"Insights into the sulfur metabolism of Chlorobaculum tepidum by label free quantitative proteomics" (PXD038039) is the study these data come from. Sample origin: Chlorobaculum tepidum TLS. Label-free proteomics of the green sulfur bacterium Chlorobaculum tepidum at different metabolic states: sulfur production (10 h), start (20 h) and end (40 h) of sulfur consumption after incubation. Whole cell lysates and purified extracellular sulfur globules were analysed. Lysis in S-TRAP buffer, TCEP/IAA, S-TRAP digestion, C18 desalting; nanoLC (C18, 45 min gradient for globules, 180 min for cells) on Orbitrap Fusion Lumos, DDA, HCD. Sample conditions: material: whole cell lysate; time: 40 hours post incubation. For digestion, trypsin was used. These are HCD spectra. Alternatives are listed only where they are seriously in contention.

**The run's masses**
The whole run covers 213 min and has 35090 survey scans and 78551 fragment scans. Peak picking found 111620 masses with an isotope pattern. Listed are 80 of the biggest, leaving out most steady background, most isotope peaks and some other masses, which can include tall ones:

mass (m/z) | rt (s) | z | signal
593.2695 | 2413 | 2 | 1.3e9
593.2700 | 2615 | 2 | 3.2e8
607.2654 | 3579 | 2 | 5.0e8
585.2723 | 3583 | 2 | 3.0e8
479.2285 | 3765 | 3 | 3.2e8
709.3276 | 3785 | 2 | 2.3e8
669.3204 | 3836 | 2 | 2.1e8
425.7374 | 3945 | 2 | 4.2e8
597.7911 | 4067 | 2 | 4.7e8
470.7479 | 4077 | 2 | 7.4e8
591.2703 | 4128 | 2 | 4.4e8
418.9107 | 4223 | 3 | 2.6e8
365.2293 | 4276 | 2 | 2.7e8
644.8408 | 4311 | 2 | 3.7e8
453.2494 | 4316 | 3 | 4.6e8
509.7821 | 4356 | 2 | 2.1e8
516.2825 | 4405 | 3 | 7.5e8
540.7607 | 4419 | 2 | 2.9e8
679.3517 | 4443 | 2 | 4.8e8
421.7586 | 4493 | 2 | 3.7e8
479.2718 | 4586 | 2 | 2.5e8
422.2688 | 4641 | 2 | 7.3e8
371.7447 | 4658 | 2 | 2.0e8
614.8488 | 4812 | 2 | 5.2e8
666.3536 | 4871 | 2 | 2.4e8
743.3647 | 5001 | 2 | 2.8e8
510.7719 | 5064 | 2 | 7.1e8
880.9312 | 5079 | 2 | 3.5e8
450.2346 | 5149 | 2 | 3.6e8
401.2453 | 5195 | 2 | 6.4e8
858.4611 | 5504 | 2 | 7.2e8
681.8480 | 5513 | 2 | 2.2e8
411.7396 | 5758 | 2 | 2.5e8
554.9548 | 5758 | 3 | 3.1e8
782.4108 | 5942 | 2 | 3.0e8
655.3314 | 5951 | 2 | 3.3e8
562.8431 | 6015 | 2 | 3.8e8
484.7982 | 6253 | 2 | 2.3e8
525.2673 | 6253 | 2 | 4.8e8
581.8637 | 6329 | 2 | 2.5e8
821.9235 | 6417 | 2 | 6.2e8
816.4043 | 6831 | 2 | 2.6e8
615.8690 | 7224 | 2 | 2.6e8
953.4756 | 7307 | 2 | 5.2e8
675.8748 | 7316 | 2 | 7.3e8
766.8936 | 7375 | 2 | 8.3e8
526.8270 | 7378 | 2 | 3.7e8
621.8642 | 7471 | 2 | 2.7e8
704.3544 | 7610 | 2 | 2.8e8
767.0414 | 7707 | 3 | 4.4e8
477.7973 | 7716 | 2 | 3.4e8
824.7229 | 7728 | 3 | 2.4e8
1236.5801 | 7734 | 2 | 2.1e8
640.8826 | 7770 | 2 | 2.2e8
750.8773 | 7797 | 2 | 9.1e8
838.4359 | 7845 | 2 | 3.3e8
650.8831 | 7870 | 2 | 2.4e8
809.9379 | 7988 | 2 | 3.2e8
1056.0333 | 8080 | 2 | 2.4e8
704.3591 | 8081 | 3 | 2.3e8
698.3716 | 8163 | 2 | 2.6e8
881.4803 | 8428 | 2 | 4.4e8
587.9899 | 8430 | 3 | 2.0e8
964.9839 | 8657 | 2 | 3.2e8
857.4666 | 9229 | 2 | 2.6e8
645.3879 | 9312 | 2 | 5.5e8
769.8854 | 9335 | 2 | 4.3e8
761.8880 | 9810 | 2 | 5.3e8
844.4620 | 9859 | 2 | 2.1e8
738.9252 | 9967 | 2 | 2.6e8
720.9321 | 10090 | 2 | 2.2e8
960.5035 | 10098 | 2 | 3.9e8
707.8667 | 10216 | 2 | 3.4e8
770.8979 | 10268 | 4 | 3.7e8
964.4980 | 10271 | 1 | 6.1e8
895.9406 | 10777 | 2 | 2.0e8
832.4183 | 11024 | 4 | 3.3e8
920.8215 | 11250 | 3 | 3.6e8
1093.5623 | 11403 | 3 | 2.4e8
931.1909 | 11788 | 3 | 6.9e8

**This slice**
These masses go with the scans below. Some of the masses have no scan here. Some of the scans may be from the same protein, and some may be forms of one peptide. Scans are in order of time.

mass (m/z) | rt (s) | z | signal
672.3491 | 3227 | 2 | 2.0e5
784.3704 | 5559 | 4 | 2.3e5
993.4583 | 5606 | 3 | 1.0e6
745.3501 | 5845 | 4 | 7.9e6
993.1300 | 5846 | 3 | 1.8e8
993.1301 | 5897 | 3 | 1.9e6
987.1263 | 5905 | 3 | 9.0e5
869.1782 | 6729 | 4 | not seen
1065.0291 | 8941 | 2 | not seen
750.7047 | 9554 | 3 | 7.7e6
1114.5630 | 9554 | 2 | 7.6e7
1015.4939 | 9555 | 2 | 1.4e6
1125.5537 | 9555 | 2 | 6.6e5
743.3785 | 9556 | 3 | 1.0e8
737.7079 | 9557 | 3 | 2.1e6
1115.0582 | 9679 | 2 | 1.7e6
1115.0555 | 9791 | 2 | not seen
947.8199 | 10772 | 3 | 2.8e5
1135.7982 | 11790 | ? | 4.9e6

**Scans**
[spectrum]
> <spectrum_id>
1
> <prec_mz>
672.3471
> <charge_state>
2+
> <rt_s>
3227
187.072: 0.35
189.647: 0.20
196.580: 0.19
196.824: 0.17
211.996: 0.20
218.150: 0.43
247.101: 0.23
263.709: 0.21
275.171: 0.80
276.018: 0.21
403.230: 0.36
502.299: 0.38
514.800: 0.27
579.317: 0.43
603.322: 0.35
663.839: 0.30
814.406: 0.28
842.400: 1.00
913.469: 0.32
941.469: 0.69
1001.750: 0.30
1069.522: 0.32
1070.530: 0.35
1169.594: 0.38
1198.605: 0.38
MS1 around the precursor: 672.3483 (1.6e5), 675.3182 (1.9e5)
Identified fragments: 842.400 (b7+), 275.171 (y3+), 941.469 (b8+), 579.317 (y10++), 218.150 (y2+), 502.299 (y5+), 403.230 (y4+), 187.072 (b2+), 1070.530 (b9+ M+1), 1069.522 (b9+), 913.469 (a8+), 663.839 (precursor-NH3++), 814.406 (a7+), 514.800 (y9++)
Potential peptides:
* ADEIRQEVQGAK: high

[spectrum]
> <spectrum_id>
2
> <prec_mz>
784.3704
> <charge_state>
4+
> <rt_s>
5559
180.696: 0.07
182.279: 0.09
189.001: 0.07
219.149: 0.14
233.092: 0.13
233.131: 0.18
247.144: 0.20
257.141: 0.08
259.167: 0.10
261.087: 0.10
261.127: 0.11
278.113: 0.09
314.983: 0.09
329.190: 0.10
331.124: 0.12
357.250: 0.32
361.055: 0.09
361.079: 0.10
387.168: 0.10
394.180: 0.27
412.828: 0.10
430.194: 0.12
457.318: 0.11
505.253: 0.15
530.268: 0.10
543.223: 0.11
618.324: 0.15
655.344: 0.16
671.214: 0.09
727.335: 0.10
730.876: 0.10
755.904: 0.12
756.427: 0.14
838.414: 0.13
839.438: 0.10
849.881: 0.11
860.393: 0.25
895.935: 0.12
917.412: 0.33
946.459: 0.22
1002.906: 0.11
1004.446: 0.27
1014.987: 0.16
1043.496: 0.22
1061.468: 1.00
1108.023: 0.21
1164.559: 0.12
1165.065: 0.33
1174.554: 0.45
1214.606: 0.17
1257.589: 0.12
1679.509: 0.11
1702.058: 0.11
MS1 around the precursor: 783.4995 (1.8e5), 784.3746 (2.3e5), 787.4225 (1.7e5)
Identified fragments: 946.459 (y17++), 1043.496 (y19++), 1108.023 (y20++), 1014.987 (y18++), 756.427 (y6-NH3+), 838.414 (y15++), 1164.559 (y21++), 895.935 (y16++), 261.087 (b2-NH3+), 730.876 (y13++), 530.268 (y4-NH3+), 278.113 (b2+)
Potential peptides:
* YNDTN(+0.98)VVIEGHTDNTGTEASNQILSERR: fairly high

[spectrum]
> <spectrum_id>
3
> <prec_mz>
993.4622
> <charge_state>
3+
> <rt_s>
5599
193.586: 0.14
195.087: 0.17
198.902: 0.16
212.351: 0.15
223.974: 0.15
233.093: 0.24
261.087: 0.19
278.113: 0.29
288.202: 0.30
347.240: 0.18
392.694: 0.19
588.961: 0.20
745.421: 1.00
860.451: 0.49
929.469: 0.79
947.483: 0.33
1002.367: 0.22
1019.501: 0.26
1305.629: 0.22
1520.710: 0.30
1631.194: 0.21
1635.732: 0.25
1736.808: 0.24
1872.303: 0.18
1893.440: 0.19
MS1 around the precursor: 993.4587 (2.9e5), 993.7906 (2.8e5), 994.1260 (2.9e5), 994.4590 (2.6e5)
Identified fragments: 745.421 (y6+), 929.469 (y8-H2O+), 860.451 (y7+), 947.483 (y8+), 1520.710 (y14+), 278.113 (b2+), 1635.732 (y15+), 1736.808 (y16+), 1305.629 (y12+), 261.087 (b2-NH3+), 195.087 (internal GH)
Potential peptides:
* YNDTNVVIEGHTDNTGTEASN(+0.98)QILSER: fairly high

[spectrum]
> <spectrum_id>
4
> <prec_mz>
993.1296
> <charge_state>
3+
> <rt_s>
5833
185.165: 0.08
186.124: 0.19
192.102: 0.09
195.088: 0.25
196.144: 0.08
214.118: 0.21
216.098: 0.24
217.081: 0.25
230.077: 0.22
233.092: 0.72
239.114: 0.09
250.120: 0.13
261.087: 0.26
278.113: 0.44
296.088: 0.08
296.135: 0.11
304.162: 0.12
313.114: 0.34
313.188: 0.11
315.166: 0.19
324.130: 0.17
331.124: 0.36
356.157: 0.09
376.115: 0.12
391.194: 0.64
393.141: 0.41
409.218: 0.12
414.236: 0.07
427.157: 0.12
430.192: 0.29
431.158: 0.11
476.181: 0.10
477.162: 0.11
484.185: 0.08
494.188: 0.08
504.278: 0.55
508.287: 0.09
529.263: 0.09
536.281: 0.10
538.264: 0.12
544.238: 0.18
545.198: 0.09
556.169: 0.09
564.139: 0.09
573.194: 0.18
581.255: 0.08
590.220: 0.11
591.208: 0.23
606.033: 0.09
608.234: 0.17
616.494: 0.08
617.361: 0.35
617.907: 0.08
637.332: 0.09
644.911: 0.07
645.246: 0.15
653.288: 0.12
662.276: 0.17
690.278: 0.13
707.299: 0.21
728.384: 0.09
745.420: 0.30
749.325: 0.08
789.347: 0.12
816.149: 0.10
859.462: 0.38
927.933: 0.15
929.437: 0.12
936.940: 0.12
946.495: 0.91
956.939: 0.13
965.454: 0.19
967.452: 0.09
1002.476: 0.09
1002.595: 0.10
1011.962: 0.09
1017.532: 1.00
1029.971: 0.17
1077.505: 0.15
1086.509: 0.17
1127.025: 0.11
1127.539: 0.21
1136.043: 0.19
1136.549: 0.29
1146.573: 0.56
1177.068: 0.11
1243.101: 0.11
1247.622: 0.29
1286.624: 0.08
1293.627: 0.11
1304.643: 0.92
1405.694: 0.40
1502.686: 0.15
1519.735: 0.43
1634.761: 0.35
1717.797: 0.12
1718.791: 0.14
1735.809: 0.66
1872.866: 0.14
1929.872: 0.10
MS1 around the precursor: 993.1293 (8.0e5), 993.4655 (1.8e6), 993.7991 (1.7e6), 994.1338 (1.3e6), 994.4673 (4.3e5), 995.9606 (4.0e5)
Relative to scan 3, this peptide measures about 1.00 Da lighter. The peaks in common include scan 3's b2+ and y6+. Shifted by that mass: that scan's y7+ to 859.462, y8+ to 946.495, y12+ to 1304.643, y14+ to 1519.735, y15+ to 1634.761.
Identified fragments: 1017.532 (y9+), 1304.643 (y12+), 946.495 (y8+), 1735.809 (y16+), 391.194 (y3+), 1146.573 (y10+), 504.278 (y4+), 278.113 (b2+), 1519.735 (y14+), 393.141 (b3+), 1405.694 (y13+), 859.462 (y7+), 331.124 (internal NDT), 617.361 (y5+), 1634.761 (y15+), 313.114 (internal NDT-H2O), 745.420 (y6+), 1136.549 (y21++ M+1), 430.192 (internal DTNV), 1247.622 (y11+), 261.087 (b2-NH3+), 217.081 (internal DT), 195.088 (internal GH), 216.098 (internal TN), 591.208 (b5-NH3+), 230.077 (internal ND), 1127.539 (y21-NH3++), 214.118 (internal NV), 707.299 (b6+), 186.124 (internal NV-CO), 965.454 (y18++), 315.166 (internal TNV), 1136.043 (y21++), 1029.971 (y19++), 1086.509 (y20++), 608.234 (b5+), 324.130 (internal EGH), 1077.505 (y20-H2O++), 927.933 (y17-H2O++), 1718.791 (y16-NH3+), 1872.866 (y17+), 956.939 (y18-NH3++), 250.120 (a2+), 690.278 (b6-NH3+), 376.115 (b3-NH3+), 1717.797 (y16-H2O+), 789.347 (b7-NH3+), 304.162 (y2+), 936.940 (y17++), 477.162 (b4-NH3+), 313.188 (internal NVV), 296.135 (internal GHT), 1177.068 (y22-NH3++), 590.220 (b5-H2O+), 476.181 (b4-H2O+), 239.114 (internal HT), 1286.624 (y12-H2O+), 494.188 (b4+), 414.236 (internal TNVV)
Potential peptides:
* YNDTNVVIEGHTDNTGTEASNQILSER: high

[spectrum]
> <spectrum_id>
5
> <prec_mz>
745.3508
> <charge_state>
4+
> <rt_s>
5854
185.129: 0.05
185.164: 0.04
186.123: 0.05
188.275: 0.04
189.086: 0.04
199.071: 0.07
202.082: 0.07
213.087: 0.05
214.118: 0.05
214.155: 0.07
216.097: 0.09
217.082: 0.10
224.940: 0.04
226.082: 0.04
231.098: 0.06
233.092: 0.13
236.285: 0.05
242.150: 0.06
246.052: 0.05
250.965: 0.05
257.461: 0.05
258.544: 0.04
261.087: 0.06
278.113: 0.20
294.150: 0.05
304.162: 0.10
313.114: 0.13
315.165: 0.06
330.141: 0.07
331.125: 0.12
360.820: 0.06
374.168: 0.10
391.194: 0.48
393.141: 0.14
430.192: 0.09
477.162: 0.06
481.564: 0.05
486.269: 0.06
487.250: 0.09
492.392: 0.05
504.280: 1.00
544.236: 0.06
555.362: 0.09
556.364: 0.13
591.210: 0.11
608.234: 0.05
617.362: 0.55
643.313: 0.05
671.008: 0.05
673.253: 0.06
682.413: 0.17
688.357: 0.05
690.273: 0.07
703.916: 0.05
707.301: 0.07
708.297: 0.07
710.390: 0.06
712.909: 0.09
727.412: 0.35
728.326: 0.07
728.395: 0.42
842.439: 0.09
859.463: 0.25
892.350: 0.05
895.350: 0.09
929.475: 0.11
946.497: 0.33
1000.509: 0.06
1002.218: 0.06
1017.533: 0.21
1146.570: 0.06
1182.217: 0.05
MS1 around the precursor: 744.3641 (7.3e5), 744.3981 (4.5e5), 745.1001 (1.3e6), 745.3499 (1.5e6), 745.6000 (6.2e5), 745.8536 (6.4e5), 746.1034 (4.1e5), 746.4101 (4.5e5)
Identified fragments: 504.280 (y4+), 617.362 (y5+), 391.194 (y3+), 728.395 (y6-NH3+), 727.412 (y6-H2O+), 946.497 (y8+), 859.463 (y7+), 1017.533 (y9+), 278.113 (b2+), 393.141 (b3+), 313.114 (internal NDT-H2O), 331.125 (internal NDT), 591.210 (b5-NH3+), 929.475 (y8-NH3+), 217.082 (internal DT), 304.162 (y2+), 374.168 (y3-NH3+), 487.250 (y4-NH3+), 216.097 (internal TN), 842.439 (y7-NH3+), 430.192 (internal DTNV), 202.082 (internal SN), 690.273 (b6-NH3+), 214.155 (internal QI-CO), 707.301 (b6+), 330.141 (internal SNQ), 199.071 (internal DT-H2O), 231.098 (internal TE), 1146.570 (y10+), 1000.509 (y9-NH3+), 242.150 (internal QI), 315.165 (internal TNV), 261.087 (b2-NH3+), 486.269 (y4-H2O+), 477.162 (b4-NH3+), 214.118 (internal NV), 186.123 (internal NV-CO), 608.234 (b5+), 213.087 (internal TE-H2O), 189.086 (internal DT-CO)
Potential peptides:
* YNDTNVVIEGHTDNTGTEASNQILSER isolated at M+1: fairly high

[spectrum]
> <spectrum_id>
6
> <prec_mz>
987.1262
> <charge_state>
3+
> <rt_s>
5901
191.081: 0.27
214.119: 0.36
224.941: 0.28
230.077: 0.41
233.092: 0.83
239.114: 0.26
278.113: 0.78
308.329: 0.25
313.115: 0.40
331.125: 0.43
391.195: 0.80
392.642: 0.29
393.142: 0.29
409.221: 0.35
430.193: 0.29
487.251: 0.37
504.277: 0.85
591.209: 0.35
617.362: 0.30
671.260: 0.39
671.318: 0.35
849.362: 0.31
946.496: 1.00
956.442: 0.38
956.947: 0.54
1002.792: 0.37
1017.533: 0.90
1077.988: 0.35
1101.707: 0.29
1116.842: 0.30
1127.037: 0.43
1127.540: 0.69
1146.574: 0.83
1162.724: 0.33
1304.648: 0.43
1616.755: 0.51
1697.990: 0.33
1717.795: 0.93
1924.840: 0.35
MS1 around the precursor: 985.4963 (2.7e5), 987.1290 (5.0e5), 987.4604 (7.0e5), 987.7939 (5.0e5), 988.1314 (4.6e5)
Identified fragments: 946.496 (y8+), 1717.795 (y16+), 1017.533 (y9+), 504.277 (y4+), 1146.574 (y10+), 391.195 (y3+), 278.113 (b2+), 1127.540 (y21++ M+1), 956.947 (y18++ M+1), 1616.755 (y15+), 331.125 (internal NDT), 1304.648 (y12+), 1127.037 (y21++), 230.077 (internal ND), 313.115 (internal TD(-18.01)N), 956.442 (y18++), 487.251 (y4-NH3+), 214.119 (internal NV), 1924.840 (b18-H2O+), 591.209 (b5-NH3+), 617.362 (y5+), 393.142 (b3+), 430.193 (internal DTNV), 239.114 (internal HT)
Potential peptides:
* YNDTNVVIEGHTD(-18.01)NTGTEASNQILSER: low
* YNDTNVVIEGHTDNT(-18.01)GTEASNQILSER: low
* YNDTNVVIEGHT(-18.01)DNTGTEASNQILSER: very low

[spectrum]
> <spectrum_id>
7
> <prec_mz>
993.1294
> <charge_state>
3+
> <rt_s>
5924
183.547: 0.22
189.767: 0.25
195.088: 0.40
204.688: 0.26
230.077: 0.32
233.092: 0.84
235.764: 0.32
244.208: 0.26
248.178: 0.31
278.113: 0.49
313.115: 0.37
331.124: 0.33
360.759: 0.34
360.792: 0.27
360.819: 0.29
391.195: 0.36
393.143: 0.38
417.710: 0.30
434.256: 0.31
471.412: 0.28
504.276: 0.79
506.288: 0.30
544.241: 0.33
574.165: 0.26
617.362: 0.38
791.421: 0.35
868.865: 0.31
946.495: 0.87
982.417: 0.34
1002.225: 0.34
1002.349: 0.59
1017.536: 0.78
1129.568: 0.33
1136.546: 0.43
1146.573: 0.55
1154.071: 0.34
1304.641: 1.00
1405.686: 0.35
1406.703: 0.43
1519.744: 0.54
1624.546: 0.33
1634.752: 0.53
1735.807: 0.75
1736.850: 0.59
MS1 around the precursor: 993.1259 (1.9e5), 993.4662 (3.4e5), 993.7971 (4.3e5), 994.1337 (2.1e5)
The same precursor as scan 4, but 2 min later. Recurring here: that scan's y8+, y9+, y10+, y12+, y13+, y14+, y15+ and y16+.
Identified fragments: 1304.641 (y12+), 946.495 (y8+), 504.276 (y4+), 1017.536 (y9+), 1735.807 (y16+), 1146.573 (y10+), 1519.744 (y14+), 1634.752 (y15+), 278.113 (b2+), 195.088 (internal GH), 617.362 (y5+), 393.143 (b3+), 313.115 (internal NDT-H2O), 391.195 (y3+), 1405.686 (y13+), 331.124 (internal NDT), 230.077 (internal ND)
Potential peptides:
* YNDTNVVIEGHTDNTGTEASNQILSER: high

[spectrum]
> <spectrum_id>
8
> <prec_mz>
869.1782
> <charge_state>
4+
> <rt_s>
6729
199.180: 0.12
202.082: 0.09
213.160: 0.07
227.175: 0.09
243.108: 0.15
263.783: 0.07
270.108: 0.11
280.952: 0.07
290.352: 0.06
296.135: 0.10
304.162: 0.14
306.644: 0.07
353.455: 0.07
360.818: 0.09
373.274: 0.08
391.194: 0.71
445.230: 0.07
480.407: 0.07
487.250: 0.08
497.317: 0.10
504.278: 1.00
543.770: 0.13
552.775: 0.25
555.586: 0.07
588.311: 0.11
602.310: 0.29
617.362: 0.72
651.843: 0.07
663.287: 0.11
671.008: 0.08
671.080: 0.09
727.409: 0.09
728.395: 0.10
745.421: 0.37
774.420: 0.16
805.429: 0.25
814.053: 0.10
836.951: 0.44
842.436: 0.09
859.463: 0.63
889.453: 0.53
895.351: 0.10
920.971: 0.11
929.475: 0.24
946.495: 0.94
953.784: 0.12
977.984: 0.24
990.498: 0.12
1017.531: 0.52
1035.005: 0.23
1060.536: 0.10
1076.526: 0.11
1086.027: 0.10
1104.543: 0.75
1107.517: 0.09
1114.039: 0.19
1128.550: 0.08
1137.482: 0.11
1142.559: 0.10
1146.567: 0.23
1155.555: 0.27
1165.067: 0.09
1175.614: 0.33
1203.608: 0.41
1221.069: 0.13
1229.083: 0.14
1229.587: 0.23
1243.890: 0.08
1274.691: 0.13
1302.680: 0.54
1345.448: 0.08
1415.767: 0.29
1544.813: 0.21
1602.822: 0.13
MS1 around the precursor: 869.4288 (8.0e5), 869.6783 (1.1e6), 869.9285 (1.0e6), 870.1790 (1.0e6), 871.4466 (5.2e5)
Relative to scan 4, this peptide measures about 496.32 Da heavier. The peaks in common include scan 4's y3+, y4+, y5+, y6+, y7+, y8+, y9+ and y10+. Shifted by that mass: that scan's b2+ to 774.420 (b6+ here), b3+ to 889.453 (b7+ here), b4+ to 990.498 (b8+ here), b5+ to 1104.543 (b9+ here), b6+ to 1203.608 (b10+ here).
Identified fragments: 504.278 (y4+), 946.495 (y8+), 1104.543 (b9+), 617.362 (y5+), 391.194 (y3+), 859.463 (y7+), 1302.680 (b11+), 889.453 (b7+), 1017.531 (y9+), 1203.608 (b10+), 745.421 (y6+), 1175.614 (a10+), 602.310 (b10++), 1415.767 (b12+), 1155.555 (b21-H2O++), 552.775 (b9++), 977.984 (b17++), 929.475 (y8-NH3+), 1146.567 (y10+), 1229.587 (b22++ M+1), 1035.005 (b18++), 1544.813 (b13+), 1114.039 (b20++), 774.420 (b6+), 243.108 (internal NQ), 304.162 (y2+), 1229.083 (b22++), 543.770 (b9-H2O++), 1274.691 (a11+), 199.180 (a2+), 990.498 (b8+), 1076.526 (b19-H2O++), 497.317 (b4+), 296.135 (internal GHT), 728.395 (y6-NH3+), 202.082 (internal SN), 227.175 (b2+), 727.409 (y6-H2O+), 842.436 (y7-NH3+), 487.250 (y4-NH3+), 651.843 (b11++), 213.160 (internal VI), 445.230 (b7++)
Potential peptides:
* ILNRYNDTNVVIEGHTDNTGTEASNQILSER: high

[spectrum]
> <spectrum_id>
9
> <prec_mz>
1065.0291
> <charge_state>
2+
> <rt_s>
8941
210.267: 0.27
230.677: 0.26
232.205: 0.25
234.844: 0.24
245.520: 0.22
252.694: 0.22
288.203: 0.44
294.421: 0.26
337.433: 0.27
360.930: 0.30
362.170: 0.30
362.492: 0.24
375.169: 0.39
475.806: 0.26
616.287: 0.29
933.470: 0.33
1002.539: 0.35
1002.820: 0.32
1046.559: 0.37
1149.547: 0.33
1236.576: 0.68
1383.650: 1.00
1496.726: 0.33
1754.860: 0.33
Identified fragments: 1383.650 (y13+), 1236.576 (y12+), 1149.547 (y11+), 1496.726 (y14+), 933.470 (y9+), 362.170 (b3+)
Potential peptides:
* VFDTGLLFSTDSATLNANSR: fairly high

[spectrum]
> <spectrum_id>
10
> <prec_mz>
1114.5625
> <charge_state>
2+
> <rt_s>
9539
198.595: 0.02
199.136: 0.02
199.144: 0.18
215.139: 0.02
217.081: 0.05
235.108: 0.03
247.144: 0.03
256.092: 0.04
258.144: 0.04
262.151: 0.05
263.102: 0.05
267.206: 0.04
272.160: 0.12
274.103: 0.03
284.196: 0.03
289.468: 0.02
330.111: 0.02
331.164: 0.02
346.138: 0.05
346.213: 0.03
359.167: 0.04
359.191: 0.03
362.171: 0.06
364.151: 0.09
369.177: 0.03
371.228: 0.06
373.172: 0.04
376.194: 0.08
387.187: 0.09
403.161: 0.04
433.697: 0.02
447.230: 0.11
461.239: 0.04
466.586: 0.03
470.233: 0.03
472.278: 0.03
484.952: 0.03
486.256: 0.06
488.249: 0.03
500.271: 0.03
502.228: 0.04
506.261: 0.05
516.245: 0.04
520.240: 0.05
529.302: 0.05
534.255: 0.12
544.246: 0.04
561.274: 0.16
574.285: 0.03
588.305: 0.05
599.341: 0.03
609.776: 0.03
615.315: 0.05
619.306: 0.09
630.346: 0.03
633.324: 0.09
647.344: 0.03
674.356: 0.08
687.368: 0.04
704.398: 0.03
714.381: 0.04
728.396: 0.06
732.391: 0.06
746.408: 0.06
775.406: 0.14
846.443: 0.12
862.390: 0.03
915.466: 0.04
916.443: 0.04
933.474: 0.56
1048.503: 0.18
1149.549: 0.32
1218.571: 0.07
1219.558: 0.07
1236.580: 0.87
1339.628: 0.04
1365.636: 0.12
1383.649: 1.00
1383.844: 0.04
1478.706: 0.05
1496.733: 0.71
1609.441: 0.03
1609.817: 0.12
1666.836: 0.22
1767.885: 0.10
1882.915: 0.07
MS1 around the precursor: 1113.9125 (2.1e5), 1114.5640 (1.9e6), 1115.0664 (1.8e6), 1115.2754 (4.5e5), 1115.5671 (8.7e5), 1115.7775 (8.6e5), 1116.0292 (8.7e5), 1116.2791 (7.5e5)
Relative to scan 9, this peptide measures about 99.07 Da heavier. Recurring here: scan 9's y9+, y11+, y12+, y13+ and y14+. Moved by the same mass: scan 9's b3+ to 461.239 (b4+ here).
Identified fragments: 1383.649 (y13+), 1236.580 (y12+), 1496.733 (y14+), 933.474 (y9+), 1149.549 (y11+), 1666.836 (y16+), 199.144 (b2+), 1048.503 (y10+), 561.274 (y5+), 775.406 (y7+), 1609.817 (y15+), 846.443 (y8+), 272.160 (internal TGL), 1365.636 (y13-H2O+), 447.230 (y4+), 1767.885 (y17+), 387.187 (internal DTGL), 619.306 (b6+), 364.151 (internal FDT), 674.356 (y6+), 376.194 (y3+), 1218.571 (y12-H2O+), 1882.915 (y18+), 1219.558 (y12-NH3+), 732.391 (b7+), 362.171 (internal VFD), 217.081 (internal DT), 263.102 (internal FD), 346.138 (internal FDT-H2O), 262.151 (y2+), 461.239 (b4+), 256.092 (internal DTG-H2O), 916.443 (y9-NH3+), 359.167 (y3-NH3+), 544.246 (y5-NH3+), 516.245 (y10-NH3++), 714.381 (b7-H2O+), 915.466 (y9-H2O+), 284.196 (internal GLL), 274.103 (internal DTG), 247.144 (internal VF), 704.398 (a7+), 235.108 (internal FS), 346.213 (b3+), 215.139 (internal TL)
Potential peptides:
* VVFDTGLLFSTDSATLNANSR: high

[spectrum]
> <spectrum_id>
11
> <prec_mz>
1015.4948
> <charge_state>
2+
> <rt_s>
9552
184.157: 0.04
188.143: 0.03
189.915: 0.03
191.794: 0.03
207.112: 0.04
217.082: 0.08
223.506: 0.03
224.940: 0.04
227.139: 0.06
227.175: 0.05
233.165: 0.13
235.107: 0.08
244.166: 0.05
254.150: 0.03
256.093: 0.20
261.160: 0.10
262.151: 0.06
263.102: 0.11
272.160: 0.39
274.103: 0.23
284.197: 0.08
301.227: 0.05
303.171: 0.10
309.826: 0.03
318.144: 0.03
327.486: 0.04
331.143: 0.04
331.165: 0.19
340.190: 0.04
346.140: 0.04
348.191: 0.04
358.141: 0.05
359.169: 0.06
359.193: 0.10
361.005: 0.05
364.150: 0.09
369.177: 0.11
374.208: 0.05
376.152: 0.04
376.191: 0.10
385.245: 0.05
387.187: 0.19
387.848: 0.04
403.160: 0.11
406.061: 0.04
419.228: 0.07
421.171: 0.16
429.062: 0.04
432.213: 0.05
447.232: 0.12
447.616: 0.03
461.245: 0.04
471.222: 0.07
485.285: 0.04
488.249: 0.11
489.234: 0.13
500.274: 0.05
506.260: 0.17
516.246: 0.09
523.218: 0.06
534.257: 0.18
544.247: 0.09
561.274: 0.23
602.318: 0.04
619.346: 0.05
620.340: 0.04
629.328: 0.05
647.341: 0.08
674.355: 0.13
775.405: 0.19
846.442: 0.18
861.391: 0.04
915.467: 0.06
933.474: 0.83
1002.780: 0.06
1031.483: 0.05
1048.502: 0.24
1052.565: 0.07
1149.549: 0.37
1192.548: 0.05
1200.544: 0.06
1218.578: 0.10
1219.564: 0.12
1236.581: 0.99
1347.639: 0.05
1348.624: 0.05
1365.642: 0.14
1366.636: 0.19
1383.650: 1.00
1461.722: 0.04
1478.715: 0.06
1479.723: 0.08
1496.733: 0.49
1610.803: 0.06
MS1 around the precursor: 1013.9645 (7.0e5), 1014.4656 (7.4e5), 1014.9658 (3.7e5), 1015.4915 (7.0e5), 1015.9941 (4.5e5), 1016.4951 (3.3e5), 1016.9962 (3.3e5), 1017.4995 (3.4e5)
Against scan 9, this peptide measures about 99.07 Da lighter. Shared peaks include scan 9's y9+, y11+, y12+, y13+ and y14+. Shifted by that mass: that scan's b3+ to 263.102 (b2+ here).
Identified fragments: 1383.650 (y13+), 1236.581 (y12+), 933.474 (y9+), 1496.733 (y14+), 272.160 (internal TGL), 1149.549 (y11+), 1048.502 (y10+), 561.274 (y5+), 274.103 (internal DTG), 256.093 (internal DTG-H2O), 387.187 (internal DTGL), 775.405 (y7+), 1366.636 (y13-H2O+ M+1), 534.257 (b5+), 846.442 (y8+), 506.260 (a5+), 421.171 (b4+), 1365.642 (y13-H2O+), 233.165 (internal LF-CO), 674.355 (y6+), 447.232 (y4+), 1219.564 (y12-NH3+), 263.102 (b2+), 403.160 (b4-H2O+), 376.191 (y3+), 261.160 (internal LF), 1218.578 (y12-H2O+), 364.150 (b3+), 516.246 (b5-H2O+), 544.247 (y5-NH3+), 1479.723 (y14-H2O+ M+1), 235.107 (a2+), 647.341 (b6+), 284.197 (internal GLL), 217.082 (internal DT), 915.467 (y9-H2O+), 262.151 (y2+), 359.169 (y3-NH3+), 1478.715 (y14-H2O+), 619.346 (a6+), 1031.483 (y10-NH3+), 629.328 (b6-H2O+), 385.245 (internal TGLL), 227.175 (internal LL), 346.140 (b3-H2O+), 348.191 (internal LFS), 254.150 (internal TGL-H2O)
Potential peptides:
* FDTGLLFSTDSATLNANSR: high

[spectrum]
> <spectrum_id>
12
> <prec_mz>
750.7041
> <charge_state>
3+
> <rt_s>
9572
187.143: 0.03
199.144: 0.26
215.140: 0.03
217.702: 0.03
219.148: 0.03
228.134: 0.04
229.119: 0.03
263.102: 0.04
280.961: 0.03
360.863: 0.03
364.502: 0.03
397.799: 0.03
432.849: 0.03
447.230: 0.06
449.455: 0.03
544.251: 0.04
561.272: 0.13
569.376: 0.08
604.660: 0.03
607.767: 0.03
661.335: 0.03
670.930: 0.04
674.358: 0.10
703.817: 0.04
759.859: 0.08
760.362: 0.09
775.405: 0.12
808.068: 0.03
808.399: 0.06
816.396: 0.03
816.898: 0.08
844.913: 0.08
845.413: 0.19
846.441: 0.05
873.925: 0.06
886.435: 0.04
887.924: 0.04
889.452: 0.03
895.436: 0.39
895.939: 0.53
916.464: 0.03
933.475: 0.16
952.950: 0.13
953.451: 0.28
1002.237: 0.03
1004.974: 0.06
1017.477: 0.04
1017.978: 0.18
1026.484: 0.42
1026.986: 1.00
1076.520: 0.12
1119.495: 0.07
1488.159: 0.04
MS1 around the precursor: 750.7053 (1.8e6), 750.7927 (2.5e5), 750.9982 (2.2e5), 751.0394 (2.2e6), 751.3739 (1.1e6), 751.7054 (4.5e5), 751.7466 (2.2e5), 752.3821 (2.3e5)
Relative to scan 10, this peptide measures about 21.98 Da heavier. The peaks in common include that scan's b2+, y4+, y5+, y6+, y7+, y8+ and y9+.
Identified fragments: 1026.986 (y19++ M+1), 895.939 (y17++ M+1), 1026.484 (y19++), 895.436 (y17++), 953.451 (y18++ M+1), 199.144 (b2+), 1017.978 (y19-NH3++), 933.475 (y9+), 952.950 (y18++), 561.272 (y5+), 775.405 (y7+), 674.358 (y6+), 760.362 (y14++ M+1), 759.859 (y14++), 844.913 (y16++), 447.230 (y4+), 846.441 (y8+), 886.435 (y17-H2O++), 263.102 (internal FD), 544.251 (y5-NH3+), 1017.477 (y19-H2O++), 228.134 (internal LN), 816.396 (y15++), 187.143 (internal TL-CO), 215.140 (internal TL)
Potential peptides:
* VVFDTGLLFSTDSATLNANSR with a sodium ion in place of a proton (+21.982 Da); the site is not settled: fairly high

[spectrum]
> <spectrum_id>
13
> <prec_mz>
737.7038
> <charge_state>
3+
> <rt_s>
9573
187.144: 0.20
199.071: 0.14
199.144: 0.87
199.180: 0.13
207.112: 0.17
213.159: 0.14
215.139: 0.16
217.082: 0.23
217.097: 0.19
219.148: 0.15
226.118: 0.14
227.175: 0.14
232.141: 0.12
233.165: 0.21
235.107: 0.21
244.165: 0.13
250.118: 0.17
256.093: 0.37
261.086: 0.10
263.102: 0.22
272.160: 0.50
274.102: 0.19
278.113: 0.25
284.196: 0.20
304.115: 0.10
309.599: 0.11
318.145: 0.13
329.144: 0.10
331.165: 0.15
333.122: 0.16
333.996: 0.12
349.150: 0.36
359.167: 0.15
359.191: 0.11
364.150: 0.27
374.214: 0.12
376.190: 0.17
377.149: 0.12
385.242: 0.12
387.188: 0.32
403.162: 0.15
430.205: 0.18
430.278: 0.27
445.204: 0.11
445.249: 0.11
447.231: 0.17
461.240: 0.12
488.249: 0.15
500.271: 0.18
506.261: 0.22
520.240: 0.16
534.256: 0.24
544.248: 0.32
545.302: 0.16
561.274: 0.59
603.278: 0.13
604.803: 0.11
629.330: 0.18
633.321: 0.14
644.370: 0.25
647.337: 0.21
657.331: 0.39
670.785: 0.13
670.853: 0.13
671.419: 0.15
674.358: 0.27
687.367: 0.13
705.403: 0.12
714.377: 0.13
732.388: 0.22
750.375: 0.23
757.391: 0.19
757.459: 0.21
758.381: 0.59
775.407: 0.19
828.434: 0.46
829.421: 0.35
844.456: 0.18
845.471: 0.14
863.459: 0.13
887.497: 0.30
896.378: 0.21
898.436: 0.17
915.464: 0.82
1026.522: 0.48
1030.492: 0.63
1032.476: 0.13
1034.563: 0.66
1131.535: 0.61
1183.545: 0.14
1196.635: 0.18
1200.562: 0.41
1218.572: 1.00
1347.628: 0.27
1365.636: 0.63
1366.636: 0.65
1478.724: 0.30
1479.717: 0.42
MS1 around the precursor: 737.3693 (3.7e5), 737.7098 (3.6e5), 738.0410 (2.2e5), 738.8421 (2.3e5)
Identified fragments: none made
Potential peptides: none found

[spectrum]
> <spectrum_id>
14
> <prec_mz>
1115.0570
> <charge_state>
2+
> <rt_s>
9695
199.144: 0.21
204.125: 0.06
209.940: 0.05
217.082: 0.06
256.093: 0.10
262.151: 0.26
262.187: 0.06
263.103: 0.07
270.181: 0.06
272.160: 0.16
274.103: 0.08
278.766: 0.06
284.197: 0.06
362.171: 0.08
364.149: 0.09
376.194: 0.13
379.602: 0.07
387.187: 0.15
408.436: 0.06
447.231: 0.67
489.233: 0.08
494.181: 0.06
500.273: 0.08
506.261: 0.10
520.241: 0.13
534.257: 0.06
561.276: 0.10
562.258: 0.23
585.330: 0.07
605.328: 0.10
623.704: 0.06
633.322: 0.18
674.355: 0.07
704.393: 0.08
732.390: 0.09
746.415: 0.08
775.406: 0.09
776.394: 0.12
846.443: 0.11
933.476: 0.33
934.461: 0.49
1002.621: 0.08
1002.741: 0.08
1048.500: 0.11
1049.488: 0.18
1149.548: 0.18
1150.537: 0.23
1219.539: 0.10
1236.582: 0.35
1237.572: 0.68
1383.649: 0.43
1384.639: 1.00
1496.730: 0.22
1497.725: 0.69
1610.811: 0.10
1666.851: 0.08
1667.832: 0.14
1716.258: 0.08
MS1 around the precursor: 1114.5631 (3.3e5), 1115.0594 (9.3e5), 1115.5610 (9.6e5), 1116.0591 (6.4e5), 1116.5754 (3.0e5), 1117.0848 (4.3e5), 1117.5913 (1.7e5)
Against scan 10, this peptide measures about 0.99 Da heavier. The peaks in common include scan 10's b2+, b7+, y2+, y3+ and y4+. Shifted by that mass: that scan's y5+ to 562.258, y7+ to 776.394, y9+ to 934.461, y10+ to 1049.488, y11+ to 1150.537.
Identified fragments: 1384.639 (y13+), 1497.725 (y14+), 1237.572 (y12+), 447.231 (y4+), 934.461 (y9+), 262.151 (y2+), 1150.537 (y11+), 562.258 (y5+), 199.144 (b2+), 1049.488 (y10+), 272.160 (internal TGL), 387.187 (internal DTGL), 1667.832 (b16+), 376.194 (y3+), 776.394 (y7+), 256.093 (internal DTG-H2O), 1610.811 (y15+), 1219.539 (y12-H2O+), 364.149 (internal FDT), 732.390 (b7+), 362.171 (internal VFD), 274.103 (internal DTG), 263.103 (internal FD), 217.082 (internal DT), 284.197 (internal GLL)
Potential peptides:
* VVFDTGLLFSTDSATLN(+0.98)ANSR: medium

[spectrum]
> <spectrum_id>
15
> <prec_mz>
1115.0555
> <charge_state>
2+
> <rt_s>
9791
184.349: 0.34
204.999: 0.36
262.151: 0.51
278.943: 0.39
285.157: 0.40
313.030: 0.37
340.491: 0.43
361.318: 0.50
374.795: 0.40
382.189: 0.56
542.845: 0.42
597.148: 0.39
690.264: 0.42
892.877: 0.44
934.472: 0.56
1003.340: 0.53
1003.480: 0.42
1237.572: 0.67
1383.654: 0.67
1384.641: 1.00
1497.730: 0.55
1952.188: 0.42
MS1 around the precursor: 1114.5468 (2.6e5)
Against scan 10, this peptide measures about 0.99 Da heavier. Shared peaks include scan 10's y2+. Shifted by that mass: that scan's y9+ to 934.472, y12+ to 1237.572, y13+ to 1384.641, y14+ to 1497.730.
Identified fragments: 1384.641 (y13+), 1237.572 (y12+), 934.472 (y9+), 1497.730 (y14+), 262.151 (y2+)
Potential peptides:
* VVFDTGLLFSTDSATLNAN(+0.98)SR: fairly high
* VVFDTGLLFSTDSATLN(+0.98)ANSR: very low

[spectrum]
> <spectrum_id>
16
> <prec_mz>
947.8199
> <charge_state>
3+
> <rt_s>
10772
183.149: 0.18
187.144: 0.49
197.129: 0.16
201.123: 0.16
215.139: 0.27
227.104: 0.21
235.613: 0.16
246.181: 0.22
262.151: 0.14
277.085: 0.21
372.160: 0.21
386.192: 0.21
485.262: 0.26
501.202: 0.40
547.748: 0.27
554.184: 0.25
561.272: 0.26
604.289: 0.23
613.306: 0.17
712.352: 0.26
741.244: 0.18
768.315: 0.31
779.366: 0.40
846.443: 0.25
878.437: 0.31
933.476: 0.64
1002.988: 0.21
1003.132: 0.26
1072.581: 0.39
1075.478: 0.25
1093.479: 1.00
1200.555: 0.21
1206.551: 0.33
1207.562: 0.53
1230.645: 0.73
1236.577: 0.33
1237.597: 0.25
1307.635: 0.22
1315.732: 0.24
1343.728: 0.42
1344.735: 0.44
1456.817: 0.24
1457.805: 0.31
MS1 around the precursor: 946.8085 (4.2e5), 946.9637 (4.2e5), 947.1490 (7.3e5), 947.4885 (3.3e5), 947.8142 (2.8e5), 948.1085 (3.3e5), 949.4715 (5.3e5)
Identified fragments: 1230.645 (b12+), 933.476 (y9+), 1344.735 (b13+ M+1), 1343.728 (b13+), 1072.581 (b10+), 1236.577 (y12+), 561.272 (y5+), 846.443 (y8+), 1456.817 (b14+), 1315.732 (a13+), 262.151 (y2+)
Potential peptides:
* VGEGIRVVFDTGLLFSTDSATLNANSR isolated at M+2: fairly high

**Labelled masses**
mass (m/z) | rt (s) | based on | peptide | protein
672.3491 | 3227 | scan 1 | ADEIRQEVQGAK | OmpA family protein (Q8KCR0)
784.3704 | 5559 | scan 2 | YNDTN(+0.98)VVIEGHTDNTGTEASNQILSERR | OmpA family protein (Q8KCR0)
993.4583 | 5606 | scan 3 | YNDTNVVIEGHTDNTGTEASN(+0.98)QILSER | OmpA family protein (Q8KCR0)
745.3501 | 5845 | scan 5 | YNDTNVVIEGHTDNTGTEASNQILSER isolated at M+1 | OmpA family protein (Q8KCR0)
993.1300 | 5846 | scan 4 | YNDTNVVIEGHTDNTGTEASNQILSER | OmpA family protein (Q8KCR0)
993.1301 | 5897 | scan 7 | YNDTNVVIEGHTDNTGTEASNQILSER | OmpA family protein (Q8KCR0)
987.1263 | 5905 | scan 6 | YNDTNVVIEGHTD(-18.01)NTGTEASNQILSER (site uncertain) | OmpA family protein (Q8KCR0)
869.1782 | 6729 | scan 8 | ILNRYNDTNVVIEGHTDNTGTEASNQILSER | OmpA family protein (Q8KCR0)
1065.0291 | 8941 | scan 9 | VFDTGLLFSTDSATLNANSR | OmpA family protein (Q8KCR0)
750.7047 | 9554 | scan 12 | VVFDTGLLFSTDSATLNANSR, carrying a sodium ion in place of a proton (+21.982 Da) at an undetermined site | OmpA family protein (Q8KCR0)
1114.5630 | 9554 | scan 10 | VVFDTGLLFSTDSATLNANSR | OmpA family protein (Q8KCR0)
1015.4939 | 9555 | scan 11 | FDTGLLFSTDSATLNANSR | OmpA family protein (Q8KCR0)
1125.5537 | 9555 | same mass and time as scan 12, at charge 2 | VVFDTGLLFSTDSATLNANSR with a sodium ion in place of a proton (+21.982 Da) (unlocalised) | OmpA family protein (Q8KCR0)
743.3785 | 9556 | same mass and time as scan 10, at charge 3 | VVFDTGLLFSTDSATLNANSR | OmpA family protein (Q8KCR0)
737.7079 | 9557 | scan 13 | unknown | -
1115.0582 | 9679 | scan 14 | VVFDTGLLFSTDSATLN(+0.98)ANSR (uncertain) | OmpA family protein (Q8KCR0), if the peptide is right
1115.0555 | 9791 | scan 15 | VVFDTGLLFSTDSATLNAN(+0.98)SR (site uncertain) | OmpA family protein (Q8KCR0)
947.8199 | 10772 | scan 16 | VGEGIRVVFDTGLLFSTDSATLNANSR isolated at M+2 | OmpA family protein (Q8KCR0)
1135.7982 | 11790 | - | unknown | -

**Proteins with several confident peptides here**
- Scans 1, 2, 3, 4, 5, 6, 7, 8, 9, 10, 11, 12, 15 and 16: 8 peptides of OmpA family protein (CT1353, Q8KCR0). These scans cover residues 85-96, 100-126 and 135-166 of its 231 residues. Scan 14 may belong here too.